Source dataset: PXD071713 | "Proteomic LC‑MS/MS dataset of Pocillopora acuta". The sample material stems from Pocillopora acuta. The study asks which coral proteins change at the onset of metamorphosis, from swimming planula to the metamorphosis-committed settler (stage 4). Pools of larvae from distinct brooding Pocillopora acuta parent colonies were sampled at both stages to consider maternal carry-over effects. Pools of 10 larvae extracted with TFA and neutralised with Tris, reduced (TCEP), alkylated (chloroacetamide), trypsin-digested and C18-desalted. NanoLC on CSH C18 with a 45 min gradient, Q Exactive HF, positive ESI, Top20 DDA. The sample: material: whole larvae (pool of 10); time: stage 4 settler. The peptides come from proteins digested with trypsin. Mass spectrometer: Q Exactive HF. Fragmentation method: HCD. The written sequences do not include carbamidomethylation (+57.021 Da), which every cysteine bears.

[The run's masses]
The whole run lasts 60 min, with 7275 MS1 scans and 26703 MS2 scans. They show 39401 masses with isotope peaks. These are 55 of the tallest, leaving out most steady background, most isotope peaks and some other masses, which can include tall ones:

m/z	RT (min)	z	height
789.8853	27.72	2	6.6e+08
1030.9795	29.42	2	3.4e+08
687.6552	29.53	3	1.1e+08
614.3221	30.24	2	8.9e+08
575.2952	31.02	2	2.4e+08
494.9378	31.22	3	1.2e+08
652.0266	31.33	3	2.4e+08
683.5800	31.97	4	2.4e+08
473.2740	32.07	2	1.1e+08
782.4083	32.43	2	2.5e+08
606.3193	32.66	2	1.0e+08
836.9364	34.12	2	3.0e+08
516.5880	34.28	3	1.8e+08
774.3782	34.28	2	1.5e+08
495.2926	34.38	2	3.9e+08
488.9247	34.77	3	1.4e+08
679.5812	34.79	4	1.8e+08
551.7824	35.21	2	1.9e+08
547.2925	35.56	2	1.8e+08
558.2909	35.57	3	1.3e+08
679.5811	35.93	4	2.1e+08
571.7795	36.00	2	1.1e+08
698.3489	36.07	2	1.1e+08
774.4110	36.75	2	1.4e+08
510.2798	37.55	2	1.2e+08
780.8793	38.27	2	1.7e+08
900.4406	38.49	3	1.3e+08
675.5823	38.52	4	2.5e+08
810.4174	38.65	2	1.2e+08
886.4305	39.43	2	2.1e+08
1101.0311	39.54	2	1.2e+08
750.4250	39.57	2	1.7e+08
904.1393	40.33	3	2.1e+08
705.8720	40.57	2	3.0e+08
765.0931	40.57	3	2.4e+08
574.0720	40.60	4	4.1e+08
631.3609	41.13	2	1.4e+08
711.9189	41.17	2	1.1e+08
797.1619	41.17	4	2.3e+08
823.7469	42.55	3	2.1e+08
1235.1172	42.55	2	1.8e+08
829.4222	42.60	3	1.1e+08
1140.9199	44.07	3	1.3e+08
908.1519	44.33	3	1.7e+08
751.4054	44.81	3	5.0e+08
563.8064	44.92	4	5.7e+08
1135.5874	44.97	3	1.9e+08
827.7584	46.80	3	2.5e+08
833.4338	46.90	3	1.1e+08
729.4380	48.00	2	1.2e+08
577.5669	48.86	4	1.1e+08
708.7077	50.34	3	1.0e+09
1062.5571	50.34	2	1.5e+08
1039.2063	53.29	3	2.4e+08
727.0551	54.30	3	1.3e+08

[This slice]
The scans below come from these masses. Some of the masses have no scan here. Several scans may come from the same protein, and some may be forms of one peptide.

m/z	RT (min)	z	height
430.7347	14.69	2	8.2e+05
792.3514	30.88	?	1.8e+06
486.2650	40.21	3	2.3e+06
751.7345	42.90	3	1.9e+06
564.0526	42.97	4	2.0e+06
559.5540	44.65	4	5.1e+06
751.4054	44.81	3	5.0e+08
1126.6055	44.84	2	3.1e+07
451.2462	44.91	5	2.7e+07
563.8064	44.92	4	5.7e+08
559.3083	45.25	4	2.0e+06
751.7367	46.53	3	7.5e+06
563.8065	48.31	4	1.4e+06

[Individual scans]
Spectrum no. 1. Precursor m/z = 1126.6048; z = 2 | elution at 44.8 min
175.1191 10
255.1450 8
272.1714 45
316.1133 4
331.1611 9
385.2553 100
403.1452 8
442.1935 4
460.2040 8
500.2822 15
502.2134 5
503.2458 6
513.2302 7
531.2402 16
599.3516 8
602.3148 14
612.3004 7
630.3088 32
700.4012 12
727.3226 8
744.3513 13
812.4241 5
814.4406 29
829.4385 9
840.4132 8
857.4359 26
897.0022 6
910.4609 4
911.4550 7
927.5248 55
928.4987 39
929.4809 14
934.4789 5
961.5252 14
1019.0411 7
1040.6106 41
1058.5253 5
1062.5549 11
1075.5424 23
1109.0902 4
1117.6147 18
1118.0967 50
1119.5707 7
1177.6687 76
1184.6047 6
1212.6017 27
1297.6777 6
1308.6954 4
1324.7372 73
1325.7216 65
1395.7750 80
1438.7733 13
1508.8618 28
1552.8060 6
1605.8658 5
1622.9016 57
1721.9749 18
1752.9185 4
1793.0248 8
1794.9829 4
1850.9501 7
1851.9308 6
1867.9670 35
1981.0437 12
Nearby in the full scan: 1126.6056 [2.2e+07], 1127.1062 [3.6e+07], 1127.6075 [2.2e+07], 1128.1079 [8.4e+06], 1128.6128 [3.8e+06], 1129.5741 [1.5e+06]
Interpreted peaks: y1 = 175.1191, y2 = 272.1714, y3 = 385.2553, y4 = 500.2822, y5 = 599.3516, y6 = 700.4012, y7 = 814.4406, y8 = 927.5248, y9 = 1040.6106, y10 = 1177.6687, y11 = 1324.7372, y12 = 1395.7750, y13 = 1508.8618, y14 = 1622.9016, y15 = 1721.9749, y16++ = 897.0022, y17++ = 961.5252, y18++ = 1019.0411, y19++ = 1062.5549, b3 = 331.1611, b4 = 460.2040, b5 = 531.2402, b6 = 630.3088, b7 = 744.3513, b8 = 857.4359, b10 = 1075.5424, b11 = 1212.6017, b13 = 1438.7733, b14 = 1552.8060, b16 = 1752.9185, b17 = 1867.9670, b17++ = 934.4789, b18 = 1981.0437, y2-NH3 = 255.1450, y14-NH3 = 1605.8658, b4-H2O = 442.1935, b5-H2O = 513.2302, b6-H2O = 612.3004, b7-NH3 = 727.3226, b8-NH3 = 840.4132, b9-H2O = 910.4609, b9-NH3 = 911.4550, a5 = 503.2458, a6 = 602.3148, a8 = 829.4385, a11 = 1184.6047, parent-NH3++ = 1118.0967, internal-DEA = 316.1133, internal-SDEA = 403.1452
Proposed sequence: KSDEAVNLAFHILNTVDIPR
How sure: very high

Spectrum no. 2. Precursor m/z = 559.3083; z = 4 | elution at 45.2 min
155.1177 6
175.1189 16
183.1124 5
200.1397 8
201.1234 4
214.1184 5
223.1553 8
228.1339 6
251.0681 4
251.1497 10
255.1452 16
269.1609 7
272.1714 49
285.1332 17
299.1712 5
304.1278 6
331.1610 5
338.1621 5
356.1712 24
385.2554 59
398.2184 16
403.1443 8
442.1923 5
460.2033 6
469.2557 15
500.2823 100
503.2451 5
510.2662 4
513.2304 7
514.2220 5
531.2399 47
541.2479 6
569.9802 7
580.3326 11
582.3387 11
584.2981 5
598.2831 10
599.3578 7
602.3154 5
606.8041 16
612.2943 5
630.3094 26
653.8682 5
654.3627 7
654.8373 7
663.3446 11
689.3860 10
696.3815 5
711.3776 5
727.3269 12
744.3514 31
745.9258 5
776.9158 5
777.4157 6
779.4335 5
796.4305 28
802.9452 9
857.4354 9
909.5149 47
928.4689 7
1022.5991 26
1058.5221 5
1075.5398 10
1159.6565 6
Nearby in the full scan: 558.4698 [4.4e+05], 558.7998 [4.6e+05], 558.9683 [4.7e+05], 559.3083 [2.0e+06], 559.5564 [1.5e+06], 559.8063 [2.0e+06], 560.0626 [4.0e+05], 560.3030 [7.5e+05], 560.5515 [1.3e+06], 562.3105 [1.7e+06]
Compared with scan 1, the neutral mass is about 17.99 Da lighter. The peaks in common include scan 1's b6, b7, b8, b10, y1, y2, y3 and y4. Shifted by that mass: scan 1's y8 to 909.5149, y9 to 1022.5991, y10 to 1159.6565.
Interpreted peaks: y1 = 175.1189, y2 = 272.1714, y3 = 385.2554, y4 = 500.2823, y7 = 796.4305, y8 = 909.5149, y9 = 1022.5991, y10 = 1159.6565, y10++ = 580.3326, y11++ = 653.8682, y12++ = 689.3860, y13++ = 745.9258, y14++ = 802.9452, b3 = 331.1610, b4 = 460.2033, b5 = 531.2399, b6 = 630.3094, b7 = 744.3514, b8 = 857.4354, b9 = 928.4689, b10 = 1075.5398, b11++ = 606.8041, b12++ = 663.3446, b14++ = 776.9158, y2-NH3 = 255.1452, b4-H2O = 442.1923, b5-H2O = 513.2304, b6-H2O = 612.2943, b7-NH3 = 727.3269, b10-NH3 = 1058.5221, b12-NH3++ = 654.8373, b13-NH3++ = 711.3776, a5 = 503.2451, a6 = 602.3154, internal-T[-18.0106]V-CO = 155.1177, internal-T[-18.0106]V = 183.1124, internal-NL-CO = 200.1397, internal-VN = 214.1184, internal-HI-CO = 223.1553, internal-NL = 228.1339, internal-HI = 251.1497, internal-FH = 285.1332, internal-NLA = 299.1712, internal-AFH = 356.1712, internal-FHI = 398.2184, internal-SDEA = 403.1443, internal-LAFH = 469.2557, b14++ 13C = 777.4157
Proposed sequence: KSDEAVNLAFHILNT[-18.0106]VDIPR
How sure: high

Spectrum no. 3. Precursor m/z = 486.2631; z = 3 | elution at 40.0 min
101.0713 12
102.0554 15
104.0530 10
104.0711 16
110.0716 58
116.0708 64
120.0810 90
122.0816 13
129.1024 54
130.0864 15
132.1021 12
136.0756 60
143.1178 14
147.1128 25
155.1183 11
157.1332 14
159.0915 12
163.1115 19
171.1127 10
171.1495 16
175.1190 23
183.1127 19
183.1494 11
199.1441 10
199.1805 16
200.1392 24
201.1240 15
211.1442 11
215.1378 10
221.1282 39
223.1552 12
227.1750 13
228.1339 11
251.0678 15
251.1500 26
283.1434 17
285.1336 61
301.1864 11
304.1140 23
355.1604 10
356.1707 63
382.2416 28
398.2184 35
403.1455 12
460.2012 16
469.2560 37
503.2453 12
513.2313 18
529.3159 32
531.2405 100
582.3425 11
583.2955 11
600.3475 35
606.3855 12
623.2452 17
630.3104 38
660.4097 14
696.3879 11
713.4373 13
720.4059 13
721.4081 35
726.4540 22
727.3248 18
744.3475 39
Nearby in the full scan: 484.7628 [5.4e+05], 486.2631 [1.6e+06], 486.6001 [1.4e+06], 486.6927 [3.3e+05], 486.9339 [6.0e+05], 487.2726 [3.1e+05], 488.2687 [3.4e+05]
Compared with scan 1, this peptide measures about 795.43 Da lighter. Recurring here: scan 1's b4, b5, b6 and b7. Shifted by that mass: that scan's y8 to 132.1021 (y1 here), y10 to 382.2416 (y3 here), y11 to 529.3159 (y4 here), y12 to 600.3475 (y5 here), y13 to 713.4373 (y6 here).
Interpreted peaks: y1 = 132.1021, y3 = 382.2416, y4 = 529.3159, y5 = 600.3475, y6 = 713.4373, b4 = 460.2012, b5 = 531.2405, b6 = 630.3104, b7 = 744.3475, y2-H2O = 227.1750, b5-H2O = 513.2313, b7-NH3 = 727.3248, a5 = 503.2453, internal-AFH = 356.1707, internal-FHI = 398.2184, internal-SDEA = 403.1455, internal-LAFH = 469.2560, imm E = 102.0554, imm H = 110.0716, imm F = 120.0810
Proposed sequence: KSDEAVNLAFHIL
How sure: very high

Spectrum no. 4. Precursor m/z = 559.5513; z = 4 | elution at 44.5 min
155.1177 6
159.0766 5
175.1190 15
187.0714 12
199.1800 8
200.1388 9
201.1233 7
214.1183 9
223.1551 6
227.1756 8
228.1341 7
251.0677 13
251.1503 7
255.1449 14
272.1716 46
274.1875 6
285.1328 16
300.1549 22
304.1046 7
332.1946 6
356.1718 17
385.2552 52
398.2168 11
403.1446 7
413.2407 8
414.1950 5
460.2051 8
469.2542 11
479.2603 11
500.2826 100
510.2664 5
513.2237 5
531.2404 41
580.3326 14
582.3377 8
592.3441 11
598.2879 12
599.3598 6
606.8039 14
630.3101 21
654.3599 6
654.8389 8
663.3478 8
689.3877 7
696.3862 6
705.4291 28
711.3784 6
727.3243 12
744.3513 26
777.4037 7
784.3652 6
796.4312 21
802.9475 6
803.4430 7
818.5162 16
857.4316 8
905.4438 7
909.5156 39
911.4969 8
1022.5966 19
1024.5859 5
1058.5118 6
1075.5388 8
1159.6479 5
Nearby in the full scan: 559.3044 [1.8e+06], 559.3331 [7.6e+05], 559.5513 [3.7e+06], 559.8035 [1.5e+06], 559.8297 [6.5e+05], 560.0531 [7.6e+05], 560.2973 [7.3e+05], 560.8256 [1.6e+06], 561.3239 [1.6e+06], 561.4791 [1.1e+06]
Interpreted peaks: y1 = 175.1190, y2 = 272.1716, y3 = 385.2552, y4 = 500.2826, y11++ = 654.3599, y14++ = 803.4430, b4 = 460.2051, b5 = 531.2404, b6 = 630.3101, b7 = 744.3513, b8 = 857.4316, b10 = 1075.5388, b11++ = 606.8039, b12++ = 663.3478, y2-NH3 = 255.1449, b7-NH3 = 727.3243, b10-NH3 = 1058.5118, b11-NH3++ = 598.2879, b12-NH3++ = 654.8389, b13-NH3++ = 711.3784, internal-IL-CO = 199.1800, internal-NL-CO = 200.1388, internal-TV = 201.1233, internal-VN = 214.1183, internal-HI-CO = 223.1551, internal-IL = 227.1756, internal-NL = 228.1341, internal-HI = 251.1503, internal-FH = 285.1328, internal-EAV = 300.1549, internal-LAF = 332.1946, internal-AFH = 356.1718, internal-FHI = 398.2168, internal-SDEA = 403.1446, internal-EAVN = 414.1950, internal-LAFH = 469.2542
Proposed sequence: KSDEAVNLAFHILN[-17.0265]TVDIPR
How sure: very low

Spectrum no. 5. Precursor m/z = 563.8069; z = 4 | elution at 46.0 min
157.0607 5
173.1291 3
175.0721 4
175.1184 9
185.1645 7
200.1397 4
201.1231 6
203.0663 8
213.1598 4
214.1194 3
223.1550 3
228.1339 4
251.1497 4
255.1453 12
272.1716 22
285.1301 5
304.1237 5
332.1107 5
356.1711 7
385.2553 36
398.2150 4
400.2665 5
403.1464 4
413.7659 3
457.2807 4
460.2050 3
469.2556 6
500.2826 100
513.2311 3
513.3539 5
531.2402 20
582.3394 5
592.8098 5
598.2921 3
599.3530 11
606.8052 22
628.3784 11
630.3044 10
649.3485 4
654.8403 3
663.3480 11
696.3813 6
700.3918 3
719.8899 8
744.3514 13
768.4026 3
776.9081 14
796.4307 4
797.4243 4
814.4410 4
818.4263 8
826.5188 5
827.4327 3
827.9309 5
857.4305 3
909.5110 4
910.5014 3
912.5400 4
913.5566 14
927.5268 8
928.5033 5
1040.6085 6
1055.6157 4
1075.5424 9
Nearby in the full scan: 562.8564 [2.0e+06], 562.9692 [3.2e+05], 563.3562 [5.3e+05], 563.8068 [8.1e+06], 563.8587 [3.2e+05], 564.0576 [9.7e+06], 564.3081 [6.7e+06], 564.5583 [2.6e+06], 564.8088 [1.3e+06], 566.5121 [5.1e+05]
The same neutral mass as scan 1, in a different charge state. Recurring here: scan 1's y2, y3, y4, y5, y6, y7, y8 and y9.
Interpreted peaks: y1 = 175.1184, y2 = 272.1716, y3 = 385.2553, y4 = 500.2826, y5 = 599.3530, y6 = 700.3918, y7 = 814.4410, y8 = 927.5268, y9 = 1040.6085, b4 = 460.2050, b5 = 531.2402, b6 = 630.3044, b7 = 744.3514, b8 = 857.4305, b10 = 1075.5424, b11++ = 606.8052, b12++ = 663.3480, b13++ = 719.8899, b14++ = 776.9081, b15++ = 827.4327, y2-NH3 = 255.1453, y7-H2O = 796.4307, y8-H2O = 909.5110, y8-NH3 = 910.5014, b5-H2O = 513.2311, b11-NH3++ = 598.2921, b14-NH3++ = 768.4026, b15-H2O++ = 818.4263, internal-TV-CO = 173.1291, internal-SD-CO = 175.0721, internal-NL-CO = 200.1397, internal-TV = 201.1231, internal-SD = 203.0663, internal-VN = 214.1194, internal-HI-CO = 223.1550, internal-NL = 228.1339, internal-HI = 251.1497, internal-SDE = 332.1107, internal-AFH = 356.1711, internal-FHI = 398.2150, internal-SDEA = 403.1464, internal-LAFH = 469.2556, b15++ 13C = 827.9309
Proposed sequence: KSDEAVNLAFHILNTVDIPR
How sure: very high

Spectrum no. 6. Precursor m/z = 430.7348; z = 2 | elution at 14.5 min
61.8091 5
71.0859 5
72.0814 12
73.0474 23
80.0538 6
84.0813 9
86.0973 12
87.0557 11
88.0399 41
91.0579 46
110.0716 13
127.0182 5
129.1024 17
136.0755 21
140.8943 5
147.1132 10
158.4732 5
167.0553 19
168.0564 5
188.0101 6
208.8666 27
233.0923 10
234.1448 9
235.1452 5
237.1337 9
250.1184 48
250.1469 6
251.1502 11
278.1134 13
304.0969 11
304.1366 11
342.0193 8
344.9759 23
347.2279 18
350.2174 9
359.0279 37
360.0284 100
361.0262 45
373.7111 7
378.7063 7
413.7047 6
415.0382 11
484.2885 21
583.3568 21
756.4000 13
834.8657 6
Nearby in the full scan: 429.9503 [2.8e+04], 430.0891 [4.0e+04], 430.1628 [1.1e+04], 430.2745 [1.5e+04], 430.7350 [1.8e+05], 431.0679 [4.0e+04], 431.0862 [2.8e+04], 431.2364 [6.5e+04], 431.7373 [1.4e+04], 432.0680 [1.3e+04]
Interpreted peaks: y1 = 147.1132, y2 = 234.1448, y3 = 347.2279, y4 = 484.2885, y5 = 583.3568, y6++ = 373.7111, b2 = 278.1134, y1-H2O = 129.1024, a1 = 87.0557, a2 = 250.1184, internal-VHL = 350.2174, imm V = 72.0814, imm K-NH3 = 84.0813, imm L/I = 86.0973, imm H = 110.0716, imm Y = 136.0755
Proposed sequence: NYVHLSK
How sure: very high

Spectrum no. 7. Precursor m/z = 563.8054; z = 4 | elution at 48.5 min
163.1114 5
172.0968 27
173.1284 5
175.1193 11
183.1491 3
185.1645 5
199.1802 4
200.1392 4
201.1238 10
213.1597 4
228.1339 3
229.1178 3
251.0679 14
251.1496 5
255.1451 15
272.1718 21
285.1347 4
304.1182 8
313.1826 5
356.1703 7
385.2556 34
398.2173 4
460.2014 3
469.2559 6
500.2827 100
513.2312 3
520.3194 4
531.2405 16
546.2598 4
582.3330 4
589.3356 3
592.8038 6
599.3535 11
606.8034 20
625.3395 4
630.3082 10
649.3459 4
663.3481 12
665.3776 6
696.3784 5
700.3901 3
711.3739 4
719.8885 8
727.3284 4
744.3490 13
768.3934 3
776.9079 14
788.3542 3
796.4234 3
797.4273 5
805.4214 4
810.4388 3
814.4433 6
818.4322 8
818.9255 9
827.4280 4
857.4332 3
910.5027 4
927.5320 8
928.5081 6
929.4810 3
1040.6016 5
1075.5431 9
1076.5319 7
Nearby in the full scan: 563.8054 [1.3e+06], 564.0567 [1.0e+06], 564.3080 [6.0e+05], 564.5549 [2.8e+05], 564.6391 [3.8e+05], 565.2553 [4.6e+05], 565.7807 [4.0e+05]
The same neutral mass as scan 1, in a different charge state, but 4 min later. The peaks in common include scan 1's y2, y3, y4, y5, y6, y7, y8 and y9.
Interpreted peaks: y1 = 175.1193, y2 = 272.1718, y3 = 385.2556, y4 = 500.2827, y5 = 599.3535, y6 = 700.3901, y7 = 814.4433, y8 = 927.5320, y9 = 1040.6016, y10++ = 589.3356, b4 = 460.2014, b5 = 531.2405, b6 = 630.3082, b7 = 744.3490, b8 = 857.4332, b10 = 1075.5431, b11++ = 606.8034, b12++ = 663.3481, b13++ = 719.8885, b14++ = 776.9079, b15++ = 827.4280, y2-NH3 = 255.1451, y5-NH3 = 582.3330, y7-H2O = 796.4234, y7-NH3 = 797.4273, y8-NH3 = 910.5027, b5-H2O = 513.2312, b7-NH3 = 727.3284, b13-NH3++ = 711.3739, b14-NH3++ = 768.3934, b15-H2O++ = 818.4322, b15-NH3++ = 818.9255, internal-TV-CO = 173.1284, internal-NL-CO = 200.1392, internal-TV = 201.1238, internal-NL = 228.1339, internal-DI = 229.1178, internal-HI = 251.1496, internal-FH = 285.1347, internal-AFH = 356.1703, internal-FHI = 398.2173, internal-LAFH = 469.2559
Proposed sequence: KSDEAVNLAFHILNTVDIPR
How sure: very high

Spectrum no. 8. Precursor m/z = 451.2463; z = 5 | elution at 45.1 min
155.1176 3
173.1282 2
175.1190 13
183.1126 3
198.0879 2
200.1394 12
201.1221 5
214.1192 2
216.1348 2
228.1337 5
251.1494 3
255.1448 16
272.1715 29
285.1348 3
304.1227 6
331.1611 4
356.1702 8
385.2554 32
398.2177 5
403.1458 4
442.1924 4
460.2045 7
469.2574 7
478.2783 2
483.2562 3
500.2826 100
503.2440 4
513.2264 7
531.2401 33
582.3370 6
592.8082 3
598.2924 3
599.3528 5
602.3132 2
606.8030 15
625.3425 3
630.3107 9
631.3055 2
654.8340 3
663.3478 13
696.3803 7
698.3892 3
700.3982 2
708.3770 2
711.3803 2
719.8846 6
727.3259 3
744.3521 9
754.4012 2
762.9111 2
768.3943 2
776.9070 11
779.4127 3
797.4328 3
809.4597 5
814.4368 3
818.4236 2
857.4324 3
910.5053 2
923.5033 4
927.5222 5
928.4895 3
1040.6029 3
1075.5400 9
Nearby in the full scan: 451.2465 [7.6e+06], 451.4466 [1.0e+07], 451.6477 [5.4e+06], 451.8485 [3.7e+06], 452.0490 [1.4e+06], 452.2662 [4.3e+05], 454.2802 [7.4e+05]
The same neutral mass as scan 1, at another charge and at about the same time. Shared peaks include scan 1's y2, y3, y4, y5, y6, y7, y8 and y9.
Interpreted peaks: y1 = 175.1190, y2 = 272.1715, y3 = 385.2554, y4 = 500.2826, y5 = 599.3528, y6 = 700.3982, y7 = 814.4368, y8 = 927.5222, y9 = 1040.6029, y12++ = 698.3892, b2 = 216.1348, b3 = 331.1611, b4 = 460.2045, b5 = 531.2401, b6 = 630.3107, b7 = 744.3521, b8 = 857.4324, b10 = 1075.5400, b11++ = 606.8030, b12++ = 663.3478, b13++ = 719.8846, b14++ = 776.9070, y2-NH3 = 255.1448, y4-NH3 = 483.2562, y8-NH3 = 910.5053, b4-H2O = 442.1924, b5-H2O = 513.2264, b7-NH3 = 727.3259, b11-NH3++ = 598.2924, b12-NH3++ = 654.8340, b13-NH3++ = 711.3803, b14-NH3++ = 768.3943, b15-H2O++ = 818.4236, a5 = 503.2440, a6 = 602.3132, internal-TV-CO = 173.1282, internal-TV-H2O = 183.1126, internal-NL-CO = 200.1394, internal-TV = 201.1221, internal-VN = 214.1192, internal-NL = 228.1337, internal-HI = 251.1494, internal-FH = 285.1348, internal-AFH = 356.1702, internal-FHI = 398.2177, internal-SDEA = 403.1458, internal-LAFH = 469.2574, internal-HILN = 478.2783
Proposed sequence: KSDEAVNLAFHILNTVDIPR
How sure: very high

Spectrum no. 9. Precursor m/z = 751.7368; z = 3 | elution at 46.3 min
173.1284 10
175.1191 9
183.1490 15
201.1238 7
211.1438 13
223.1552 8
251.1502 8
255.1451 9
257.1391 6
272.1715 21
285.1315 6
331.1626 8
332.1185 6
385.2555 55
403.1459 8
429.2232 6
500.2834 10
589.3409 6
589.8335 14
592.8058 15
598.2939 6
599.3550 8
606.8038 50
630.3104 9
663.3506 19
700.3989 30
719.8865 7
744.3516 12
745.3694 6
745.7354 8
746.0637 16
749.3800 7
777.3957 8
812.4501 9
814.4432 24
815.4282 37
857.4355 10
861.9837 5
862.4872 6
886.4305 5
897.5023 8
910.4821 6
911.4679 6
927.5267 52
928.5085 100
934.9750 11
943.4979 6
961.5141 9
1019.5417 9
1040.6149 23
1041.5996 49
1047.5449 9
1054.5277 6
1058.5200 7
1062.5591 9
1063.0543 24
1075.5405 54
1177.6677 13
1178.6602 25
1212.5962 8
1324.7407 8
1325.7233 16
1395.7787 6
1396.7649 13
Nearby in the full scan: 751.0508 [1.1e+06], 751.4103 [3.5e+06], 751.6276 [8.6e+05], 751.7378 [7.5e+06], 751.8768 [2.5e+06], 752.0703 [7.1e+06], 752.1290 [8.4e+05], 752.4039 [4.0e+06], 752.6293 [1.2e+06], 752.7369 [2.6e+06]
Against scan 5, this peptide measures about 0.99 Da heavier. Shared peaks include that scan's b12++, b13++, y1, y2, y3, y4, y5 and y6. Moved by the same mass, divided by the ion's charge: that scan's b14++ to 777.3957, y7 to 815.4282, y8 to 928.5085, y9 to 1041.5996.
Interpreted peaks: y1 = 175.1191, y2 = 272.1715, y3 = 385.2555, y4 = 500.2834, y5 = 599.3550, y6 = 700.3989, y7 = 815.4282, y8 = 928.5085, y9 = 1041.5996, y10 = 1178.6602, y10++ = 589.8335, y11 = 1325.7233, y12 = 1396.7649, y14++ = 812.4501, y15++ = 861.9837, y16++ = 897.5023, y18++ = 1019.5417, y19++ = 1063.0543, b3 = 331.1626, b6 = 630.3104, b7 = 744.3516, b8 = 857.4355, b8++ = 429.2232, b10 = 1075.5405, b11 = 1212.5962, b11++ = 606.8038, b12++ = 663.3506, b13++ = 719.8865, b14++ = 777.3957, b17++ = 934.9750, y2-NH3 = 255.1451, y19-NH3++ = 1054.5277, b10-NH3 = 1058.5200, b11-NH3++ = 598.2939, a10 = 1047.5449, parent-H2O+++ = 745.7354, parent-NH3+++ = 746.0637, internal-TV-CO = 173.1284, internal-IP-CO = 183.1490, internal-TV = 201.1238, internal-IP = 211.1438, internal-HI-CO = 223.1552, internal-HI = 251.1502, internal-SDEA = 403.1459, y15++ 13C = 862.4872
Proposed sequence: KSDEAVNLAFHILN[+0.9840]TVDIPR
How sure: very high

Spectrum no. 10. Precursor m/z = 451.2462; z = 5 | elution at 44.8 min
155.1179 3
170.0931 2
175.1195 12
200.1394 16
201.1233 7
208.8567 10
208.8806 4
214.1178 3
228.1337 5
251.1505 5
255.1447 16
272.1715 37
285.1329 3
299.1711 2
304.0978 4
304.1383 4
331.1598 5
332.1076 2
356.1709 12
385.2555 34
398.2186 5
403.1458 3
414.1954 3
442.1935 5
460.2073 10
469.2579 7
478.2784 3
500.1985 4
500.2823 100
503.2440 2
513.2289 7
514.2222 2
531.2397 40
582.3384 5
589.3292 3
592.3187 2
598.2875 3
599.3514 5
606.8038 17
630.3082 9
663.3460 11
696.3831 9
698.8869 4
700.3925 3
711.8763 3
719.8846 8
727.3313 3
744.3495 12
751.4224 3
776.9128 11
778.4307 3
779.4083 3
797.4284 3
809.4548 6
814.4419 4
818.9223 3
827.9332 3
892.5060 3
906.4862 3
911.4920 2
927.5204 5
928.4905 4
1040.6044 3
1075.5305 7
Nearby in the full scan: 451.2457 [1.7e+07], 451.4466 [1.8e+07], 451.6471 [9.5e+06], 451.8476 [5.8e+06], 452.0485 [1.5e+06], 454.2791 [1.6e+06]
Same neutral mass as scan 1, in a different charge state and at about the same time. The peaks in common include scan 1's y2, y3, y4, y5, y6, y7, y8 and y9.
Interpreted peaks: y1 = 175.1195, y2 = 272.1715, y3 = 385.2555, y4 = 500.2823, y5 = 599.3514, y6 = 700.3925, y7 = 814.4419, y8 = 927.5204, y9 = 1040.6044, y10++ = 589.3292, b3 = 331.1598, b4 = 460.2073, b5 = 531.2397, b6 = 630.3082, b7 = 744.3495, b9 = 928.4905, b10 = 1075.5305, b11++ = 606.8038, b12++ = 663.3460, b13++ = 719.8846, b14++ = 776.9128, y2-NH3 = 255.1447, y7-NH3 = 797.4284, b4-H2O = 442.1935, b5-H2O = 513.2289, b5-NH3 = 514.2222, b7-NH3 = 727.3313, b11-NH3++ = 598.2875, b15-NH3++ = 818.9223, a5 = 503.2440, internal-NL-CO = 200.1394, internal-TV = 201.1233, internal-VN = 214.1178, internal-NL = 228.1337, internal-HI = 251.1505, internal-FH = 285.1329, internal-NLA = 299.1711, internal-SDE = 332.1076, internal-AFH = 356.1709, internal-FHI = 398.2186, internal-SDEA = 403.1458, internal-EAVN = 414.1954, internal-LAFH = 469.2579, internal-HILN = 478.2784
Proposed sequence: KSDEAVNLAFHILNTVDIPR
How sure: very high

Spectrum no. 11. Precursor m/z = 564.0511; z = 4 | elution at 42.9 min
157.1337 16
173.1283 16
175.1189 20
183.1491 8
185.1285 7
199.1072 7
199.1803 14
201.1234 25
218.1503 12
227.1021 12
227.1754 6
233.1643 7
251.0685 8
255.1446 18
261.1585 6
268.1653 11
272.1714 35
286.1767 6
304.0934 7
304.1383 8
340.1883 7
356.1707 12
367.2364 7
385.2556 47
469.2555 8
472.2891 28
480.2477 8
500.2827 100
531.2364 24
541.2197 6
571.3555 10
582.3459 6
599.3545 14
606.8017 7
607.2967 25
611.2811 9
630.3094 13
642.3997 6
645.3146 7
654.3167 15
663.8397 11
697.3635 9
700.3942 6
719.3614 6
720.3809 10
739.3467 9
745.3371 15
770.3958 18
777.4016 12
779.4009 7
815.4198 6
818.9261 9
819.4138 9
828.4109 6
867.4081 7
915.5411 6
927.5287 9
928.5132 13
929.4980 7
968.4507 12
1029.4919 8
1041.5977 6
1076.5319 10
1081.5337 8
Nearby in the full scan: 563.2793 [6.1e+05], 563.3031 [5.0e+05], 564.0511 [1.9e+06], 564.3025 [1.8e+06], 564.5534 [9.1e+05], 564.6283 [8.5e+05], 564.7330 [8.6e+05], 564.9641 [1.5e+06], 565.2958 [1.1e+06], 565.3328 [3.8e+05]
Same neutral mass as scan 9, at another charge, but 3 min earlier. A modification may sit on another residue here, which would move the fragments between the two sites. Shared peaks include that scan's b6, b14++, y1, y2, y3, y4, y5 and y6.
Interpreted peaks: y1 = 175.1189, y2 = 272.1714, y3 = 385.2556, y4 = 500.2827, y5 = 599.3545, y6 = 700.3942, y8 = 927.5287, b5 = 531.2364, b6 = 630.3094, b7 = 745.3371, b10 = 1076.5319, b11++ = 607.2967, b12++ = 663.8397, b13++ = 720.3809, b14++ = 777.4016, y2-NH3 = 255.1446, b2-NH3 = 199.1072, b15-H2O++ = 818.9261, b15-NH3++ = 819.4138, internal-LA-CO = 157.1337, internal-TV-CO = 173.1283, internal-LA = 185.1285, internal-IL-CO = 199.1803, internal-TV = 201.1234, internal-IL = 227.1754, internal-AFH = 356.1707, internal-LAFH = 469.2555
Proposed sequence: KSDEAVN[+0.9840]LAFHILNTVDIPR
How sure: very high

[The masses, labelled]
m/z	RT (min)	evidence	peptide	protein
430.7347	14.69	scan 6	NYVHLSK	Choloylglycine hydrolase/NAAA C-terminal domain-containing protein (A0AAU9XLW7)
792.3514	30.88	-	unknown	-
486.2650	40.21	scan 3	KSDEAVNLAFHIL	Choloylglycine hydrolase/NAAA C-terminal domain-containing protein (A0AAU9XLW7)
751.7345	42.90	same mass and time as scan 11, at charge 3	KSDEAVN[+0.9840]LAFHILNTVDIPR	Choloylglycine hydrolase/NAAA C-terminal domain-containing protein (A0AAU9XLW7)
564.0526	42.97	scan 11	KSDEAVN[+0.9840]LAFHILNTVDIPR	Choloylglycine hydrolase/NAAA C-terminal domain-containing protein (A0AAU9XLW7)
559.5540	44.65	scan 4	KSDEAVNLAFHILN[-17.0265]TVDIPR (only a guess)	Choloylglycine hydrolase/NAAA C-terminal domain-containing protein (A0AAU9XLW7), if the peptide is right
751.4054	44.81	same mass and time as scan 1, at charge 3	KSDEAVNLAFHILNTVDIPR	Choloylglycine hydrolase/NAAA C-terminal domain-containing protein (A0AAU9XLW7)
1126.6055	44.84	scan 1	KSDEAVNLAFHILNTVDIPR	Choloylglycine hydrolase/NAAA C-terminal domain-containing protein (A0AAU9XLW7)
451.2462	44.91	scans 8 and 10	KSDEAVNLAFHILNTVDIPR	Choloylglycine hydrolase/NAAA C-terminal domain-containing protein (A0AAU9XLW7)
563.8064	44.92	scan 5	KSDEAVNLAFHILNTVDIPR	Choloylglycine hydrolase/NAAA C-terminal domain-containing protein (A0AAU9XLW7)
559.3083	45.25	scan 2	KSDEAVNLAFHILNT[-18.0106]VDIPR	Choloylglycine hydrolase/NAAA C-terminal domain-containing protein (A0AAU9XLW7)
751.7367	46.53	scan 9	KSDEAVNLAFHILN[+0.9840]TVDIPR	Choloylglycine hydrolase/NAAA C-terminal domain-containing protein (A0AAU9XLW7)
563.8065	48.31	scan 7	KSDEAVNLAFHILNTVDIPR	Choloylglycine hydrolase/NAAA C-terminal domain-containing protein (A0AAU9XLW7)

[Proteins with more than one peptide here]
- Scans 1, 2, 3, 5, 6, 7, 8, 9, 10 and 11: 3 peptides of Choloylglycine hydrolase/NAAA C-terminal domain-containing protein (PMEA_00025238, A0AAU9XLW7, Pocillopora meandrina). These scans cover residues 215-221 and 271-290 of its 370 residues. Scan 4 may belong here too.